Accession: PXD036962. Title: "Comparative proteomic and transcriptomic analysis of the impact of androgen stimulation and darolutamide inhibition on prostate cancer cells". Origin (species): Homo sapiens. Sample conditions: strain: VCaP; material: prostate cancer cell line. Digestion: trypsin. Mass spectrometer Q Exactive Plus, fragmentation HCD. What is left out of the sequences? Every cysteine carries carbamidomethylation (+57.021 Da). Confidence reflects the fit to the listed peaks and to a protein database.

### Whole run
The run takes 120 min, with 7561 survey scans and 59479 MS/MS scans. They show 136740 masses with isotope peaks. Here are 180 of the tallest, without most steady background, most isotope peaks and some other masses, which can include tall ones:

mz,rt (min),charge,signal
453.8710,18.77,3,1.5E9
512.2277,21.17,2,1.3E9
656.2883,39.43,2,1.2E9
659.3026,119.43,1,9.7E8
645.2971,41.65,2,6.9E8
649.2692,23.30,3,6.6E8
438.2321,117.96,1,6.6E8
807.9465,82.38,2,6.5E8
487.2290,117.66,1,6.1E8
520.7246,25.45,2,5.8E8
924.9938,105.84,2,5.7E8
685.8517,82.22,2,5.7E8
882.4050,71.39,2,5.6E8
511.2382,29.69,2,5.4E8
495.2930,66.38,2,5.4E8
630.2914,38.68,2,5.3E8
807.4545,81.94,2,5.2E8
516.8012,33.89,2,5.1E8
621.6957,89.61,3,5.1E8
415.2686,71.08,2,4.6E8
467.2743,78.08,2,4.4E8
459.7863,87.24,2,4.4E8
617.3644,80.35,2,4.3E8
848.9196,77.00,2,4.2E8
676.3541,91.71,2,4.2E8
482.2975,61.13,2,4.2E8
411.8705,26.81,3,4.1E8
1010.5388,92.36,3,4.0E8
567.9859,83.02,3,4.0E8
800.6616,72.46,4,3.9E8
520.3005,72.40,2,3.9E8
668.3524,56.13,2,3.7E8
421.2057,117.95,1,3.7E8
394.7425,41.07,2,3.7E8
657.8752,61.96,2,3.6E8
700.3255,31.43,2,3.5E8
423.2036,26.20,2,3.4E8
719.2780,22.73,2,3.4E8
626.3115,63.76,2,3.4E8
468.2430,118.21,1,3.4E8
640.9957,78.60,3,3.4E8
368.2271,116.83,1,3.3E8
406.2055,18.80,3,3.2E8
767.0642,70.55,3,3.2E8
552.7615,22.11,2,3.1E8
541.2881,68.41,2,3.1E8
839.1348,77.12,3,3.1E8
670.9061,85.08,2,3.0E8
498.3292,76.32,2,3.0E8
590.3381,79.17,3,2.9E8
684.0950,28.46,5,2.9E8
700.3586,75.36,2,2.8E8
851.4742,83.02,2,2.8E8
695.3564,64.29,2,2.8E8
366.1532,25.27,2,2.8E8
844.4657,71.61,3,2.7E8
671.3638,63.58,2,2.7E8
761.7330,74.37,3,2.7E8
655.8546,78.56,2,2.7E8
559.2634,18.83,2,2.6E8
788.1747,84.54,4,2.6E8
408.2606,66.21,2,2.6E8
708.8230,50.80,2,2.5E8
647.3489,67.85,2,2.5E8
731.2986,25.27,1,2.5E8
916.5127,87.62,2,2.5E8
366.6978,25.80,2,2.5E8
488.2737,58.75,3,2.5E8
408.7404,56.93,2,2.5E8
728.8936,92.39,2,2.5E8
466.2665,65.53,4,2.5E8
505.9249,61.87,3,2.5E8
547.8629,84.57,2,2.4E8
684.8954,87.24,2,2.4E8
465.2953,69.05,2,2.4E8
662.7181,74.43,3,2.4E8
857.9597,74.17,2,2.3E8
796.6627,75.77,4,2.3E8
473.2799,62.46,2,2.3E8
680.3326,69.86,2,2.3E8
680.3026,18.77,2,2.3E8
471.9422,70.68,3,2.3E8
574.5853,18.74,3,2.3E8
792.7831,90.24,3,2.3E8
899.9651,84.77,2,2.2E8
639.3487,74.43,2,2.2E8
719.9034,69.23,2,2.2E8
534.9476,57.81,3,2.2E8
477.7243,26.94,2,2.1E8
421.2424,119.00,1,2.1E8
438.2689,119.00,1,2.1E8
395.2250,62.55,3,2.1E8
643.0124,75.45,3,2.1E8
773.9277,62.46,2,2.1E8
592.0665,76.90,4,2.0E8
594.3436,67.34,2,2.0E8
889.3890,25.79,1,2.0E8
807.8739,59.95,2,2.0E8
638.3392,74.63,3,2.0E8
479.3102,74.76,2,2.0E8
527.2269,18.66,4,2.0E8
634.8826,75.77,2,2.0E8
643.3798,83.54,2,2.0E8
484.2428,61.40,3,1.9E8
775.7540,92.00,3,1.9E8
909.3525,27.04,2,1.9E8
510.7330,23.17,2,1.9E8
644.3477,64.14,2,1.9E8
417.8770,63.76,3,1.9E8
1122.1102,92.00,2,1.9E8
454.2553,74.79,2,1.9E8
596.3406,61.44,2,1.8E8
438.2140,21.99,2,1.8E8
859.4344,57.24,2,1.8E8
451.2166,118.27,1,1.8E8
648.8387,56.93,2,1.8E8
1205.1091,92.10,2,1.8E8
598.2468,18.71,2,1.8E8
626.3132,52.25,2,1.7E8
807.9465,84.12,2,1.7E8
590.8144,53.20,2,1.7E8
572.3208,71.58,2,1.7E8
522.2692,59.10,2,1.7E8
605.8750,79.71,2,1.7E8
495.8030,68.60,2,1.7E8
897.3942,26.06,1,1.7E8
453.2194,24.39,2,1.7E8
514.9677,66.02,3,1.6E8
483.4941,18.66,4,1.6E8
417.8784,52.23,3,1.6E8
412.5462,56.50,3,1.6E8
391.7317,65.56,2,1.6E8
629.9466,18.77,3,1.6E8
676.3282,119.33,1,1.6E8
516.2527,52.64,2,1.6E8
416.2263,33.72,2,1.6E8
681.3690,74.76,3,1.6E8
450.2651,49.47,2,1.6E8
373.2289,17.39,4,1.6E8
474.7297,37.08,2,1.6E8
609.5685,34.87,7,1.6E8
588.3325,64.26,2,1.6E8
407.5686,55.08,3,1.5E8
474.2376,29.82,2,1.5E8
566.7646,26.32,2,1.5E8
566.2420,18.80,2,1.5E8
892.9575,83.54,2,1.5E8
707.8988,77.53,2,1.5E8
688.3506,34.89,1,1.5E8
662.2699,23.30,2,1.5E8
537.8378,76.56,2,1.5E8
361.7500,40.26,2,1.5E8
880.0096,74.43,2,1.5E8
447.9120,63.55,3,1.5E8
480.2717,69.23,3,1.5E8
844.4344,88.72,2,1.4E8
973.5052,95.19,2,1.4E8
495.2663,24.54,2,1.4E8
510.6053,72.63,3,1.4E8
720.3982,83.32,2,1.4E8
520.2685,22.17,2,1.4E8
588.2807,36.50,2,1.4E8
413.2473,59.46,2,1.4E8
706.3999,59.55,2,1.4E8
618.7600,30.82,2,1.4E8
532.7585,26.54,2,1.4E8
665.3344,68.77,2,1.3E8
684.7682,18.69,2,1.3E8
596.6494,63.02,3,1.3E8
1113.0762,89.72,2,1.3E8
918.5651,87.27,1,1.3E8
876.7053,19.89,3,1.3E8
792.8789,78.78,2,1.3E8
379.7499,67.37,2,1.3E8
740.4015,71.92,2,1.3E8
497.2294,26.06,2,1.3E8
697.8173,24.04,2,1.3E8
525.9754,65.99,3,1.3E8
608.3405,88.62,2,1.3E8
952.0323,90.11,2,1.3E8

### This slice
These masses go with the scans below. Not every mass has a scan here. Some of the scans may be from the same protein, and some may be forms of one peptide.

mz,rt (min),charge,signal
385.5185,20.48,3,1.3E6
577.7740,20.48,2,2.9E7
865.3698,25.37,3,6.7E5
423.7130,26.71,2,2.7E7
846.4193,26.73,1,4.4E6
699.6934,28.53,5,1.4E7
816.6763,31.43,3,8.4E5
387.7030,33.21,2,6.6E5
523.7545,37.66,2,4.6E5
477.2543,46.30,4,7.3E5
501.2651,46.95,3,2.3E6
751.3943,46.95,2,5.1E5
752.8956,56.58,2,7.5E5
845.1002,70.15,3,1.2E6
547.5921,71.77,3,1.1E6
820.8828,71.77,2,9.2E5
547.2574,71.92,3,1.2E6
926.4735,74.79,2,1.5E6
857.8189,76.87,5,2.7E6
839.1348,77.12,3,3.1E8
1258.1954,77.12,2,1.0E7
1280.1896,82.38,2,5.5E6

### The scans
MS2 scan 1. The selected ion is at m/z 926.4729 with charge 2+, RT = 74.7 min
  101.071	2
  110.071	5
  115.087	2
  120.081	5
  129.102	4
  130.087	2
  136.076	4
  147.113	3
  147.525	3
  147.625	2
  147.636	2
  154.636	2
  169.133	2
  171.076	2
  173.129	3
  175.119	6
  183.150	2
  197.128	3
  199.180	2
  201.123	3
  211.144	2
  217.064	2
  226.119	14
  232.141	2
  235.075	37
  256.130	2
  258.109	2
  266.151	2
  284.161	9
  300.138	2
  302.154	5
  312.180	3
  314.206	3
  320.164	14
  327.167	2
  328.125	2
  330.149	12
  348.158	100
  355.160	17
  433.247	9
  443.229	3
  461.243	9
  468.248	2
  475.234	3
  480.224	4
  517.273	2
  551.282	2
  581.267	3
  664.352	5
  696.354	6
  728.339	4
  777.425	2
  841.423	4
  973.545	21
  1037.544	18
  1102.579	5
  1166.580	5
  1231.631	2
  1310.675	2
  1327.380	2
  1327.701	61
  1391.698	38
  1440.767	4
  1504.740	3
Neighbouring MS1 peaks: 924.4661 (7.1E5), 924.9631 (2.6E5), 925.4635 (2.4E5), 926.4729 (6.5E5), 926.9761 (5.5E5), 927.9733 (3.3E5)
Top candidate: M[+15.9949]SIIPQEPVLFTGTM[+15.9949]R
Confidence: almost certain, 99%
Other possibilities: none found
Protein: ATP-binding cassette sub-family C member 4 (ABCC4, O15439)
Marked peaks: 101.071 = Imm-Q, 120.081 = Imm-F, 169.133 = internal-PV-CO, 171.076 = b2-CH4SO, 173.129 = internal-SI-CO, 175.119 = y1, 183.150 = internal-IP-CO, 197.128 = internal-PV, 201.123 = internal-SI, 211.144 = internal-IP, 217.064 = b2-H2O, 226.119 = internal-PQ, 235.075 = b2, 258.109 = internal-QE, 284.161 = b3-CH4SO, 314.206 = internal-SII, 320.164 = a3, 330.149 = b3-H2O, 348.158 = b3, 355.160 = internal-PQE, 433.247 = a4, 443.229 = b4-H2O, 461.243 = b4, 468.248 = internal-IPQE, 480.224 = y4, 517.273 = y5-CH4SO, 551.282 = internal-PQEPV, 581.267 = y5, 664.352 = y12-CH4SO^2, 696.354 = y12^2, 728.339 = y6, 777.425 = y7-CH4SO, 841.423 = y7, 973.545 = y9-CH4SO, 1037.544 = y9, 1166.580 = y10, 1327.701 = y12-CH4SO, 1391.698 = y12

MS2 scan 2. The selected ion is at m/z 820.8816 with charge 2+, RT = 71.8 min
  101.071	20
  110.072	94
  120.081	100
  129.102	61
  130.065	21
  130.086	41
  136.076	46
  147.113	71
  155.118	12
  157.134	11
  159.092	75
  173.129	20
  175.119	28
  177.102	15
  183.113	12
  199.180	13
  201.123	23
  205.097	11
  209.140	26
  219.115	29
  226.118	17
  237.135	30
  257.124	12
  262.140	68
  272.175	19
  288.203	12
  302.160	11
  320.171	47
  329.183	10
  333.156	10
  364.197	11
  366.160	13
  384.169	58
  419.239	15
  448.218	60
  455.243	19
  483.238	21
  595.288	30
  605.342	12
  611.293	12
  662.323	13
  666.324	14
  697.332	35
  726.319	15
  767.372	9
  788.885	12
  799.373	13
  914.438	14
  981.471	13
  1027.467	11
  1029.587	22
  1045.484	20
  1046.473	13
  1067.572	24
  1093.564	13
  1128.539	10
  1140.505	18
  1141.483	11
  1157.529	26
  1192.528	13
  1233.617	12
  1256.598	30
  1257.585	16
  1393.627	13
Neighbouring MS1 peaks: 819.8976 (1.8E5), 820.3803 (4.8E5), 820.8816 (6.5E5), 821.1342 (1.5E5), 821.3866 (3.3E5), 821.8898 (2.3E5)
Top candidate: M[+15.9949]VHVQDFTAFWDK selected as M+1
Confidence: almost certain, 99%
Other possibilities: none found
Protein: ATP-binding cassette sub-family C member 4 (ABCC4, O15439)
Marked peaks: 101.071 = Imm-Q, 110.072 = Imm-H, 120.081 = Imm-F, 129.102 = y1-H2O, 130.086 = y1-NH3, 147.113 = y1, 159.092 = Imm-W, 183.113 = b2-CH4SO, 209.140 = internal-VH-CO, 219.115 = a2, 237.135 = internal-VH, 262.140 = y2, 320.171 = b3-CH4SO, 366.160 = b3-H2O, 384.169 = b3, 419.239 = b4-CH4SO, 448.218 = y3, 455.243 = a4, 483.238 = b4, 595.288 = y4, 611.293 = b5, 662.323 = b6-CH4SO, 666.324 = y5, 697.332 = y11^2, 726.319 = b6, 767.372 = y6, 914.438 = y7, 981.471 = b9-CH4SO, 1027.467 = b9-H2O, 1045.484 = b9, 1128.539 = b10-CH4SO, 1140.505 = y9-NH3, 1157.529 = y9, 1192.528 = b10, 1256.598 = y10

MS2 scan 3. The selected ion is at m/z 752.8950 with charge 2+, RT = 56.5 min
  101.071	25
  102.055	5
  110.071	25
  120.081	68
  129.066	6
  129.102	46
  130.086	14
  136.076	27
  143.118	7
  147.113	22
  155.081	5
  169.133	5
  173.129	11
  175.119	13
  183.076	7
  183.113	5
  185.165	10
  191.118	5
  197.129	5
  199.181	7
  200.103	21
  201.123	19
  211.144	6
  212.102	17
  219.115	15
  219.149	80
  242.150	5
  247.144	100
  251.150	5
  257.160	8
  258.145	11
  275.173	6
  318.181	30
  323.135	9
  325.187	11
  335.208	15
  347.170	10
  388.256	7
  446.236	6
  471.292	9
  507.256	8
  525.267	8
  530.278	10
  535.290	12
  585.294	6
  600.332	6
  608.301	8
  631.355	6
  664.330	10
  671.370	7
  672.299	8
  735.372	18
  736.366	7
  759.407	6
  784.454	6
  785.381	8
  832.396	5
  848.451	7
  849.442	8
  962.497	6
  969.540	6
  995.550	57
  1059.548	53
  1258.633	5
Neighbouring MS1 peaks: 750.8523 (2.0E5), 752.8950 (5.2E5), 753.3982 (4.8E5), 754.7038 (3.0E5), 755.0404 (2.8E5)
Top candidate: VFAQPNLAEM[+15.9949]IQK
Confidence: almost certain, 99%
Other possibilities: none found
Protein: Sphingomyelin phosphodiesterase 4 (SMPD4, Q9NXE4)
Marked peaks: 101.071 = Imm-Q, 102.055 = Imm-E, 120.081 = Imm-F, 129.102 = y1-H2O, 130.086 = y1-NH3, 147.113 = y1, 200.103 = internal-AQ, 212.102 = internal-PN, 219.149 = a2, 242.150 = internal-IQ, 247.144 = b2, 257.160 = y2-H2O, 258.145 = y2-NH3, 275.173 = y2, 318.181 = b3, 325.187 = internal-PNL, 347.170 = internal-FAQ, 388.256 = y3, 446.236 = b4, 471.292 = y4-CH4SO, 525.267 = internal-PNLAE, 530.278 = y9^2, 535.290 = y4, 600.332 = y5-CH4SO, 664.330 = y5, 671.370 = y6-CH4SO, 672.299 = internal-PNLAEM[+15.9949], 735.372 = y6, 784.454 = y7-CH4SO, 848.451 = y7, 962.497 = y8, 995.550 = y9-CH4SO, 1059.548 = y9, 1258.633 = y11

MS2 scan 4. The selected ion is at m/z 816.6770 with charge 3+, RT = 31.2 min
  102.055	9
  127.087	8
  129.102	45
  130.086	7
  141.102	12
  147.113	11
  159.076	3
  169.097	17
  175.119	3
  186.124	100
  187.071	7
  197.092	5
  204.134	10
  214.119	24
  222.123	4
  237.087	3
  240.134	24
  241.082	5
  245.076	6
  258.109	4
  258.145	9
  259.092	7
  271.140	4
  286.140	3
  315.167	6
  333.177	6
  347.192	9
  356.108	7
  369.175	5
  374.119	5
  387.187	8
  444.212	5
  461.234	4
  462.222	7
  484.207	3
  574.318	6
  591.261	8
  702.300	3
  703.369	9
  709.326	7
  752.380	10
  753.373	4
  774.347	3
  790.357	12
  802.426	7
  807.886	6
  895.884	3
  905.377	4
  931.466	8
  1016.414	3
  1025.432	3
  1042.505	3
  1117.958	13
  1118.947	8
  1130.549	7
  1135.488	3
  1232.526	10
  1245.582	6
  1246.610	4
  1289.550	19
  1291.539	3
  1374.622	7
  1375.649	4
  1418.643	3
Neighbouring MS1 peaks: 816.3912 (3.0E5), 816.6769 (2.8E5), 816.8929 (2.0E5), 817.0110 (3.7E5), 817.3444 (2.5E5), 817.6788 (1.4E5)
Top candidate: NVGEEEDEEKGPTEDAQEDAEK
Confidence: almost certain, 99%
Other possibilities: none found
Protein: Protein CLEC16A (CLEC16A, Q2KHT3)
Marked peaks: 102.055 = Imm-E, 129.102 = y1-H2O, 130.086 = y1-NH3, 147.113 = y1, 159.076 = internal-GE-CO, 186.124 = a2, 187.071 = internal-GE, 197.092 = b2-NH3, 214.119 = b2, 241.082 = internal-EE-H2O, 245.076 = internal-ED, 258.109 = internal-QE, 258.145 = y2-H2O, 259.092 = internal-EE, 271.140 = b3, 286.140 = internal-VGE, 315.167 = internal-EKG, 347.192 = y3, 356.108 = internal-EED-H2O, 369.175 = internal-EEK-H2O, 374.119 = internal-EED, 387.187 = internal-EEK, 444.212 = y4-H2O, 462.222 = y4, 591.261 = y5, 702.300 = y6-NH3, 709.326 = y13^2, 790.357 = y7, 895.884 = y16^2, 905.377 = y8, 1016.414 = y9-H2O, 1117.958 = y20^2, 1232.526 = y11, 1289.550 = y12

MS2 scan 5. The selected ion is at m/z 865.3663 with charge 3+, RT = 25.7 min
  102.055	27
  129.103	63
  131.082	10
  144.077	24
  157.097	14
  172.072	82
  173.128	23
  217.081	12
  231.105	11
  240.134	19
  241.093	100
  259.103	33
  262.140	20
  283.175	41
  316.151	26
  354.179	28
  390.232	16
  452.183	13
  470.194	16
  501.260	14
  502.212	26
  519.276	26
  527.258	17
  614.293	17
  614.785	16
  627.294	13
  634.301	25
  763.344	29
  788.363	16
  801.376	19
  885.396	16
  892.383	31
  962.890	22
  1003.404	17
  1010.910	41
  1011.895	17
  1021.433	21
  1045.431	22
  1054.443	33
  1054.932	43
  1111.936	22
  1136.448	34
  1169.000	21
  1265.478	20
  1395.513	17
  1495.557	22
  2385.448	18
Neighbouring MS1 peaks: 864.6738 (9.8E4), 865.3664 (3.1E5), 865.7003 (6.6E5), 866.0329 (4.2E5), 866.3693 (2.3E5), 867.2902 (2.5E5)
Top candidate: NGSLDSPGKQDTEEDEEEDEKDK
Confidence: almost certain, 99%
Other possibilities: none found
Protein: Nuclear migration protein nudC (NUDC, Q9Y266)
Marked peaks: 102.055 = Imm-E, 129.103 = y1-H2O, 144.077 = a2, 172.072 = b2, 217.081 = internal-DT, 231.105 = a3, 241.093 = b3-H2O, 259.103 = b3, 262.140 = y2, 283.175 = internal-PGK, 316.151 = internal-SLD, 354.179 = b4-H2O, 390.232 = y3, 470.194 = b5-NH3, 501.260 = y4-H2O, 502.212 = y8-H2O^2, 519.276 = y4, 634.301 = y5, 763.344 = y6, 892.383 = y7, 1003.404 = y8-H2O, 1010.910 = y17^2, 1021.433 = y8, 1045.431 = y18-H2O^2, 1054.443 = y18^2, 1111.936 = y19^2, 1136.448 = y9, 1265.478 = y10

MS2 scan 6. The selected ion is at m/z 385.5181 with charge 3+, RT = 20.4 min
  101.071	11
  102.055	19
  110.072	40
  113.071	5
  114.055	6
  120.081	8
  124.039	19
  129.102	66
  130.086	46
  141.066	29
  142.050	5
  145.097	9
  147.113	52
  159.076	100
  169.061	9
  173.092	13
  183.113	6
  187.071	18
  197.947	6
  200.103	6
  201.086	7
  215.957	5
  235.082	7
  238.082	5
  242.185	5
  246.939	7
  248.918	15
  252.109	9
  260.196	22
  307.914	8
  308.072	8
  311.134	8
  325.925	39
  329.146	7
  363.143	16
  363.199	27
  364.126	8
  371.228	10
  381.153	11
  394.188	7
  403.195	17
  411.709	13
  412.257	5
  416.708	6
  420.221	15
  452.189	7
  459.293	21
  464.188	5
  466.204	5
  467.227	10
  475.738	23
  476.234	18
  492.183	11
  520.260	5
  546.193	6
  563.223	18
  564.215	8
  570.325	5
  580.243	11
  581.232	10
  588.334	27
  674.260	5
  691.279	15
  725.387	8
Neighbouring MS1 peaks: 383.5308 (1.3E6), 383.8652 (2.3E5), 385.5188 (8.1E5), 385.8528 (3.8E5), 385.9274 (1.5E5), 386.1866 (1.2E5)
Top candidate: DAENHEAQLK
Confidence: almost certain, 99%
Other possibilities: none found
Protein: Nuclear migration protein nudC (NUDC, Q9Y266)
Marked peaks: 101.071 = Imm-Q, 102.055 = Imm-E, 110.072 = Imm-H, 129.102 = y1-H2O, 130.086 = y1-NH3, 147.113 = y1, 159.076 = a2, 169.061 = b2-H2O, 173.092 = internal-AE-CO, 187.071 = b2, 200.103 = internal-AQ, 201.086 = internal-AE, 242.185 = y2-H2O, 252.109 = internal-NH, 260.196 = y2, 311.134 = internal-EAQ-H2O, 329.146 = internal-EAQ, 363.143 = internal-ENH-H2O, 363.199 = y6^2, 371.228 = y3-NH3, 381.153 = internal-ENH, 411.709 = y7-NH3^2, 420.221 = y7^2, 452.189 = internal-AENH, 459.293 = y4, 466.204 = internal-HEAQ, 475.738 = y8-H2O^2, 476.234 = y8-NH3^2, 520.260 = y9^2, 570.325 = y5-H2O, 588.334 = y5, 725.387 = y6

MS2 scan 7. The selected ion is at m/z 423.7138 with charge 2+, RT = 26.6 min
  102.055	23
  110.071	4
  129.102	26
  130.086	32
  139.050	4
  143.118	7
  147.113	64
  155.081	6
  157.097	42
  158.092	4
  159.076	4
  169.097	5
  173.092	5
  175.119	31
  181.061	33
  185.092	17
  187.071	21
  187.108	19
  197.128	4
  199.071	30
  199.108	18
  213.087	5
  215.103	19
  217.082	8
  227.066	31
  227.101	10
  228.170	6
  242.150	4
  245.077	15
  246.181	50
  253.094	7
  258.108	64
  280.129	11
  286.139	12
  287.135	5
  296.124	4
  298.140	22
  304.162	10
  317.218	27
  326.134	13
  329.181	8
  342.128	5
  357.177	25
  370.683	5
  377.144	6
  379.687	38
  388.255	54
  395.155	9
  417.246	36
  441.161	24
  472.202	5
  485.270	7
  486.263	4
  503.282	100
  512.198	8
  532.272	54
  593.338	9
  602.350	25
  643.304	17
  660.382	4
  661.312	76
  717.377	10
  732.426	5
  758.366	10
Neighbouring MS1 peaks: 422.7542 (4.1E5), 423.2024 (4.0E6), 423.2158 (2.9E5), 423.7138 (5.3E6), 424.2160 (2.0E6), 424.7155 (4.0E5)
Top candidate: EDVDAAVK
Confidence: almost certain, 99%
Other possibilities: none found
Protein: Bifunctional glutamate/proline--tRNA ligase (EPRS1, P07814)
Marked peaks: 102.055 = a1, 129.102 = y1-H2O, 130.086 = y1-NH3, 147.113 = y1, 217.082 = a2, 227.066 = b2-H2O, 228.170 = y2-H2O, 242.150 = internal-AAV, 245.077 = b2, 246.181 = y2, 258.108 = internal-DAA, 286.139 = internal-VDA, 317.218 = y3, 326.134 = b3-H2O, 357.177 = internal-VDAA, 388.255 = y4, 441.161 = b4-H2O, 485.270 = y5-H2O, 503.282 = y5, 512.198 = b5-H2O, 602.350 = y6, 717.377 = y7
Looks chimeric with: SPEDLER/2 at m/z 423.20, with 175.119 = y1, 185.092 = b2, 304.162 = y2, 417.246 = y3, 532.272 = y4, 661.312 = y5, 758.366 = y6

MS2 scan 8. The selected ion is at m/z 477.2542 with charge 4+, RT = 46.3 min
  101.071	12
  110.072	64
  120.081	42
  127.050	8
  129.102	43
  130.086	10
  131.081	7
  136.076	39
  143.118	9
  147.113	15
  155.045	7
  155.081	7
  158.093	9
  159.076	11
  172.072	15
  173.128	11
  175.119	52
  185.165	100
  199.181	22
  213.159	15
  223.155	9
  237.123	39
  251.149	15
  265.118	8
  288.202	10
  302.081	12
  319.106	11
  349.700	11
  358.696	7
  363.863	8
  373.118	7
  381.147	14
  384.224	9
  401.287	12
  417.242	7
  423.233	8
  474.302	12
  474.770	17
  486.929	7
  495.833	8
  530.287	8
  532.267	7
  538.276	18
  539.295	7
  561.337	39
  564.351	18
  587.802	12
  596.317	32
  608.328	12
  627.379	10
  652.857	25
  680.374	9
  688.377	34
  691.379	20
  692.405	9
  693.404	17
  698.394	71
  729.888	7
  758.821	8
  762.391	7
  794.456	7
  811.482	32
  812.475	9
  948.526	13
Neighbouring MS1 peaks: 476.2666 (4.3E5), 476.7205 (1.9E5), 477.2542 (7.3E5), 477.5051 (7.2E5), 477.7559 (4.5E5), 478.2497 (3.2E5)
Top candidate: VIGNM[+15.9949]ALNEHLHSSIVR
Confidence: almost certain, 99%
Other possibilities: none found
Protein: Protein SERAC1 (SERAC1, Q96JX3)
Marked peaks: 110.072 = Imm-H, 158.093 = y1-NH3, 172.072 = internal-GN, 175.119 = y1, 185.165 = a2, 213.159 = b2, 223.155 = internal-HL-CO, 251.149 = internal-HL, 319.106 = internal-GNM[+15.9949], 349.700 = y6^2, 384.224 = b4, 474.302 = y4, 474.770 = y8^2, 530.287 = y9-H2O^2, 539.295 = y9^2, 561.337 = y5, 587.802 = y10-NH3^2, 596.317 = y10^2, 652.857 = y11^2, 680.374 = y6-H2O, 688.377 = y12^2, 698.394 = y6, 794.456 = y7-NH3, 811.482 = y7, 948.526 = y8

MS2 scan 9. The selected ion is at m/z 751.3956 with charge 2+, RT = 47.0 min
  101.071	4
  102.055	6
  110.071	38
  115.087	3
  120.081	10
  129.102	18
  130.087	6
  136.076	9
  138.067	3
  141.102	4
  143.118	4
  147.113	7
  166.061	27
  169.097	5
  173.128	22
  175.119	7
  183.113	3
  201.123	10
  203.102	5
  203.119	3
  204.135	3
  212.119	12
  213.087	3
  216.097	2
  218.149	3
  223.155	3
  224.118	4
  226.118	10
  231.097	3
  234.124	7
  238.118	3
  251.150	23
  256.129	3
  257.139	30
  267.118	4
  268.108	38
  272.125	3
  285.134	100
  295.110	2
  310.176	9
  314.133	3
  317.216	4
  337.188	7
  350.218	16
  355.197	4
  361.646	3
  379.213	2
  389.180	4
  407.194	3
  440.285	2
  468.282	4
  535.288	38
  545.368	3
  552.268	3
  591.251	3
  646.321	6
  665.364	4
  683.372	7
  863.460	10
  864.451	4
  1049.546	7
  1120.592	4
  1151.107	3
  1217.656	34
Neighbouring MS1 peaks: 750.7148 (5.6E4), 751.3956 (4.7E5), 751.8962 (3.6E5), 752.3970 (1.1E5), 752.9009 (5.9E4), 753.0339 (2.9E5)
Top candidate: FHPASVLSQPQYK
Confidence: almost certain, 99%
Other possibilities: none found
Protein: 3'-5' RNA helicase YTHDC2 (YTHDC2, Q9H6S0)
Marked peaks: 101.071 = Imm-Q, 110.071 = Imm-H, 120.081 = Imm-F, 129.102 = y1-H2O, 130.087 = y1-NH3, 136.076 = Imm-Y, 141.102 = internal-PA-CO, 147.113 = y1, 169.097 = internal-PA, 173.128 = internal-LS-CO, 183.113 = internal-LS-H2O, 201.123 = internal-LS, 216.097 = internal-SQ, 226.118 = internal-QP, 238.118 = internal-PAS-H2O, 256.129 = internal-PAS, 257.139 = a2, 285.134 = b2, 310.176 = y2, 355.197 = internal-PASV, 389.180 = internal-PQY, 468.282 = internal-PASVL, 535.288 = y4, 646.321 = y5-NH3, 863.460 = y7, 1049.546 = y9, 1120.592 = y10, 1217.656 = y11

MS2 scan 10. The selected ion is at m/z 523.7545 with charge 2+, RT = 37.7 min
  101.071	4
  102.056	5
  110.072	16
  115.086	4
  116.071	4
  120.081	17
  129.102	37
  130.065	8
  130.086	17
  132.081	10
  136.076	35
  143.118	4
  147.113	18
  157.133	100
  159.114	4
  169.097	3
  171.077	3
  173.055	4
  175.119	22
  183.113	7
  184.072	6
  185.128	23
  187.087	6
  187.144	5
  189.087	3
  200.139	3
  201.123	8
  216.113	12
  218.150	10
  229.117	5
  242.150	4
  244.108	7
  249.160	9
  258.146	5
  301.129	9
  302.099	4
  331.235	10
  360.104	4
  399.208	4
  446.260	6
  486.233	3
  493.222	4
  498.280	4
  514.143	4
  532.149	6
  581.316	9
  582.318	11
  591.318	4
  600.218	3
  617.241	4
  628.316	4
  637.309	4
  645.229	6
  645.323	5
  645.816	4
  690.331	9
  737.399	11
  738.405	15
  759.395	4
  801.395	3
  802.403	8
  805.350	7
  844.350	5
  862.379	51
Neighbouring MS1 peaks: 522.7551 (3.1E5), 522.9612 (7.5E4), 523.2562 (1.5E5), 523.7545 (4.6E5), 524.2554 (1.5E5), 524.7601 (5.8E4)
Top candidate: ALGDEDDLAK
Confidence: almost certain, 99%
Other possibilities: none found
Protein: Myotubularin-related protein 12 (MTMR12, Q9C0I1)
Marked peaks: 102.056 = Imm-E, 129.102 = y1-H2O, 130.086 = y1-NH3, 147.113 = y1, 157.133 = a2, 173.055 = internal-GD, 185.128 = b2, 200.139 = y2-H2O, 201.123 = y2-NH3, 218.150 = y2, 229.117 = internal-DL, 242.150 = b3, 302.099 = internal-GDE, 331.235 = y3, 360.104 = internal-DED, 446.260 = y4, 690.331 = y6, 805.350 = y7, 862.379 = y8

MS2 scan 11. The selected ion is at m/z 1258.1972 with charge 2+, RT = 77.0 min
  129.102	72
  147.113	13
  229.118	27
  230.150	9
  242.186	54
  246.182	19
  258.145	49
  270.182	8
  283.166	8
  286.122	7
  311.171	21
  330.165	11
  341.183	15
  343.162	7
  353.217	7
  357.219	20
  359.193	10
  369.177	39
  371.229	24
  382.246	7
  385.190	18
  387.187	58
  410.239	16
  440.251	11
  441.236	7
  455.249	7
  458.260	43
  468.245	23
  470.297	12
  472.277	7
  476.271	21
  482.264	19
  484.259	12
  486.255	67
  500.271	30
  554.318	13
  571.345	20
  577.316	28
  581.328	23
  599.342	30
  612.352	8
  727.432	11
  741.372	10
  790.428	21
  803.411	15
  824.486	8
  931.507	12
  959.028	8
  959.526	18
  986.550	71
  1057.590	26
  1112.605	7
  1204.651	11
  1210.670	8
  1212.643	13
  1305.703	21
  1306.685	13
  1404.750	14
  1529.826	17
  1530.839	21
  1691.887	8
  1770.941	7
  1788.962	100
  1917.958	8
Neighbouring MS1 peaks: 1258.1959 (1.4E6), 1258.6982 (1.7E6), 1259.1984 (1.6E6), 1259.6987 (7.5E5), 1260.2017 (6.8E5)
Top candidate: VETGVLKPGMVVTFAPVNVTTEVK
Confidence: almost certain, 99%
Other possibilities: none found
Protein: Elongation factor 1-alpha 1 (EEF1A1, P68104) (or a close relative)
Marked peaks: 129.102 = y1-H2O, 147.113 = y1, 229.118 = b2, 242.186 = internal-LK, 246.182 = y2, 258.145 = internal-TGV, 270.182 = internal-GVL, 286.122 = internal-PGM, 311.171 = internal-PVN, 330.165 = b3, 359.193 = a4, 369.177 = b4-H2O, 371.229 = internal-TGVL, 385.190 = internal-PGMV, 387.187 = b4, 410.239 = internal-PVNV, 458.260 = y4-H2O, 468.245 = b5-H2O, 476.271 = y4, 484.259 = internal-PGMVV, 486.255 = b5, 571.345 = a6, 577.316 = y5, 581.328 = b6-H2O, 599.342 = b6, 727.432 = b7, 790.428 = y7, 824.486 = b8, 959.028 = y18^2, 959.526 = y18^2 13C, 986.550 = y9, 1057.590 = y10, 1204.651 = y11, 1210.670 = b12, 1305.703 = y12, 1529.826 = b15, 1530.839 = b15 13C, 1691.887 = y16, 1770.941 = y17-H2O, 1788.962 = y17

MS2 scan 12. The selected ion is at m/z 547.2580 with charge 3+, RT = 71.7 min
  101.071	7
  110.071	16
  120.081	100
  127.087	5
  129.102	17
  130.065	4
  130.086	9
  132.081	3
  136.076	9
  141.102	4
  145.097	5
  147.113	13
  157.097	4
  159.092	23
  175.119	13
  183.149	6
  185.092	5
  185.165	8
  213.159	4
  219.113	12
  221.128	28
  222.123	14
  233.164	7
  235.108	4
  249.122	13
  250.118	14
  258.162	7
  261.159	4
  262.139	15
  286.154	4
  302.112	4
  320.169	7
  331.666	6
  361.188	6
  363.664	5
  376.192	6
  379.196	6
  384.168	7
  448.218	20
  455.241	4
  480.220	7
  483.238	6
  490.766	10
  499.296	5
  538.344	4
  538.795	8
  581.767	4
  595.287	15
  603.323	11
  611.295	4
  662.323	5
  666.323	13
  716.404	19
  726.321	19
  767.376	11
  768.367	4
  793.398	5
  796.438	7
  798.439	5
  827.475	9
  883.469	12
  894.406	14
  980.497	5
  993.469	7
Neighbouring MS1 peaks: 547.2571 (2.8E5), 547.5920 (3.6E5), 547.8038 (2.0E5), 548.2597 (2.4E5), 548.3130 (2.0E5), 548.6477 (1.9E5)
Top candidate: M[+15.9949]VHVQDFTAFWDK
Confidence: almost certain, 99%
Other possibilities: none found
Protein: ATP-binding cassette sub-family C member 4 (ABCC4, O15439)
Marked peaks: 101.071 = Imm-Q, 110.071 = Imm-H, 120.081 = Imm-F, 129.102 = y1-H2O, 130.086 = y1-NH3, 147.113 = y1, 159.092 = Imm-W, 219.113 = a2, 221.128 = internal-FT-CO, 249.122 = internal-FT, 262.139 = y2, 302.112 = internal-WD, 320.169 = b3-CH4SO, 363.664 = b6^2, 384.168 = b3, 448.218 = y3, 455.241 = a4, 480.220 = internal-HVQD, 483.238 = b4, 595.287 = y4, 611.295 = b5, 662.323 = b6-CH4SO, 666.323 = y5, 726.321 = b6, 767.376 = y6

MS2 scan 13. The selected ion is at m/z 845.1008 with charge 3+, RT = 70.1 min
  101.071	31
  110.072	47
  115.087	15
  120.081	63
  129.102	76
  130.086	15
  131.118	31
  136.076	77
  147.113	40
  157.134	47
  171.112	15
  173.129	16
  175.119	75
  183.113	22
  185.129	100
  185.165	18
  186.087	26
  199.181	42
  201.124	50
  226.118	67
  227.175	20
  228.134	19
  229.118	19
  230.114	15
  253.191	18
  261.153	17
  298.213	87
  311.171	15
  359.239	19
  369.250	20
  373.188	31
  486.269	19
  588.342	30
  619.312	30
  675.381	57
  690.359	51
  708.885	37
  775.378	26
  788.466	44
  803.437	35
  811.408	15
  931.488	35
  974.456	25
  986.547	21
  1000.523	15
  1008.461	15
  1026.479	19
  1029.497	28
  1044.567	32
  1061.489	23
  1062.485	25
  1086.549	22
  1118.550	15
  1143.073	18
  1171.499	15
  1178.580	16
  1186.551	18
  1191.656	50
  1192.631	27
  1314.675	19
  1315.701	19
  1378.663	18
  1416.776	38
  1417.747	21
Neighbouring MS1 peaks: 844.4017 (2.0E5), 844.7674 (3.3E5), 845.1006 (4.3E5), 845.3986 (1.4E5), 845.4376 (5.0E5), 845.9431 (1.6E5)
Top candidate: no confident match

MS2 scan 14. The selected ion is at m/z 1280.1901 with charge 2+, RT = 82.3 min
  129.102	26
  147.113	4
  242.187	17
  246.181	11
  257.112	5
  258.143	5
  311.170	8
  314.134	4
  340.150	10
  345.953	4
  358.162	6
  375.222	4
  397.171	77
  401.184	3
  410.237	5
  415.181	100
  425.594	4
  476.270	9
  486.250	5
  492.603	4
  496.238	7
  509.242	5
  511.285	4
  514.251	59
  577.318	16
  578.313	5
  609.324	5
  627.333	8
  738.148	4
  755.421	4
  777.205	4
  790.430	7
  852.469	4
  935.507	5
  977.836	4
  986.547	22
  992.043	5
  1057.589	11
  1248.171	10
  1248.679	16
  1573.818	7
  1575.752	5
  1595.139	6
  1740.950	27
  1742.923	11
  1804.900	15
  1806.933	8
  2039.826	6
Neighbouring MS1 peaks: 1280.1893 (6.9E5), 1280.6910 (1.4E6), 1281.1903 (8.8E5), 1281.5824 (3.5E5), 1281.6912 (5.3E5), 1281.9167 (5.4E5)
Against scan 11, this peptide measures about 43.99 Da heavier. Recurring here: scan 11's y1, y2, y4, y5, y7, y9 and y10. Shifted by that mass: scan 11's b15 to 1573.818.
Top candidate: [+27.9949]-VETGVLKPGM[+15.9949]VVTFAPVNVTTEVK
Confidence: highly likely, 90%
Other possibilities: none found
Protein: Elongation factor 1-alpha 1 (EEF1A1, P68104) (or a close relative)
Marked peaks: 129.102 = y1-H2O, 147.113 = y1, 242.187 = internal-LK, 246.181 = y2, 257.112 = b2, 258.143 = internal-TGV, 311.170 = internal-PVN, 340.150 = b3-H2O, 358.162 = b3, 375.222 = y3, 397.171 = b4-H2O, 401.184 = internal-PGM[+15.9949]V, 410.237 = internal-PVNV, 415.181 = b4, 476.270 = y4, 496.238 = b5-H2O, 511.285 = internal-PVNVT, 514.251 = b5, 577.318 = y5, 609.324 = b6-H2O, 627.333 = b6, 755.421 = b7, 790.430 = y7, 852.469 = b8, 986.547 = y9, 992.043 = b19^2, 1057.589 = y10, 1573.818 = b15, 1740.950 = y17-CH4SO

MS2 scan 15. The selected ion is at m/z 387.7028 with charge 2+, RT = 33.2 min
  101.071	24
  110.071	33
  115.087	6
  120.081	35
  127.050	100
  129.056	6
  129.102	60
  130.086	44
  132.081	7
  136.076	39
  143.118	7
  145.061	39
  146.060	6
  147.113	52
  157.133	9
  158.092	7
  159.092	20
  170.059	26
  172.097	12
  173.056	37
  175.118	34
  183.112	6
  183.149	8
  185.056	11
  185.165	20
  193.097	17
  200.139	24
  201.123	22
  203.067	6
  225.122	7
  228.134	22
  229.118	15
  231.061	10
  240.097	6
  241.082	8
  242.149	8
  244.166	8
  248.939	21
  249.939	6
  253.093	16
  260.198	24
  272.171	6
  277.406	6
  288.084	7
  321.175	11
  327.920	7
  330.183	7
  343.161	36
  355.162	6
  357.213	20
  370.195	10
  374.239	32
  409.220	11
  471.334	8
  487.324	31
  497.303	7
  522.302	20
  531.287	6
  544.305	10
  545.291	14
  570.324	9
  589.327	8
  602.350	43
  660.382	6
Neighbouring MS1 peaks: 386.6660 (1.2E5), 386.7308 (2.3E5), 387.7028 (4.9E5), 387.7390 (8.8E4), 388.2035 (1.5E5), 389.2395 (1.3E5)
Top candidate: GDDINIK
Confidence: almost certain, 99%
Other possibilities: none found
Protein: Tyrosine-protein phosphatase non-receptor type 2 (PTPN2, P17706)
Marked peaks: 129.102 = y1-H2O, 130.086 = y1-NH3, 145.061 = a2, 147.113 = y1, 173.056 = b2, 244.166 = y4^2, 260.198 = y2, 288.084 = b3, 343.161 = internal-DIN, 357.213 = y3-NH3, 374.239 = y3, 487.324 = y4, 602.350 = y5

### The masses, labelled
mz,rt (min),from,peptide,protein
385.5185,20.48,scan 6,DAENHEAQLK,NUDC
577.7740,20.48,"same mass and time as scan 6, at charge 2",DAENHEAQLK,NUDC
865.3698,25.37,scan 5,NGSLDSPGKQDTEEDEEEDEKDK,NUDC
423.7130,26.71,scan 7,EDVDAAVK,EPRS1
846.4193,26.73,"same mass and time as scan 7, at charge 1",EDVDAAVK,EPRS1
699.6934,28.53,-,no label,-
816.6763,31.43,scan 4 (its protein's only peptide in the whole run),NVGEEEDEEKGPTEDAQEDAEK,CLEC16A (rests on one peptide)
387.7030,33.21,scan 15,GDDINIK,PTPN2
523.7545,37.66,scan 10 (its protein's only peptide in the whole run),ALGDEDDLAK,MTMR12 (rests on one peptide)
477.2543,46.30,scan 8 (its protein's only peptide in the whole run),VIGNM[+15.9949]ALNEHLHSSIVR,SERAC1 (rests on one peptide)
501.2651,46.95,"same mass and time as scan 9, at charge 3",FHPASVLSQPQYK,YTHDC2
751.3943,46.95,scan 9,FHPASVLSQPQYK,YTHDC2
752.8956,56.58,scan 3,VFAQPNLAEM[+15.9949]IQK,SMPD4
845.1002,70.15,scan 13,no label,-
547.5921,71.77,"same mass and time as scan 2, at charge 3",M[+15.9949]VHVQDFTAFWDK selected as M+1,ABCC4
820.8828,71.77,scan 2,M[+15.9949]VHVQDFTAFWDK selected as M+1,ABCC4
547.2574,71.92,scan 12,M[+15.9949]VHVQDFTAFWDK,ABCC4
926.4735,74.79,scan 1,M[+15.9949]SIIPQEPVLFTGTM[+15.9949]R,ABCC4
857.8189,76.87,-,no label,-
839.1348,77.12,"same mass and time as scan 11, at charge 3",VETGVLKPGMVVTFAPVNVTTEVK,EEF1A1 (or a close relative)
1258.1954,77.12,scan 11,VETGVLKPGMVVTFAPVNVTTEVK,EEF1A1 (or a close relative)
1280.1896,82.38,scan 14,[+27.9949]-VETGVLKPGM[+15.9949]VVTFAPVNVTTEVK,EEF1A1 (or a close relative)

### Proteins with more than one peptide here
- Scans 1, 2 and 12: 2 peptides of ATP-binding cassette sub-family C member 4 (ABCC4, O15439). These scans cover residues 409-421 and 1117-1132 of its 1325 residues.
- Scans 5 and 6: 2 peptides of Nuclear migration protein nudC (NUDC, Q9Y266). These scans cover residues 124-156 of its 331 residues.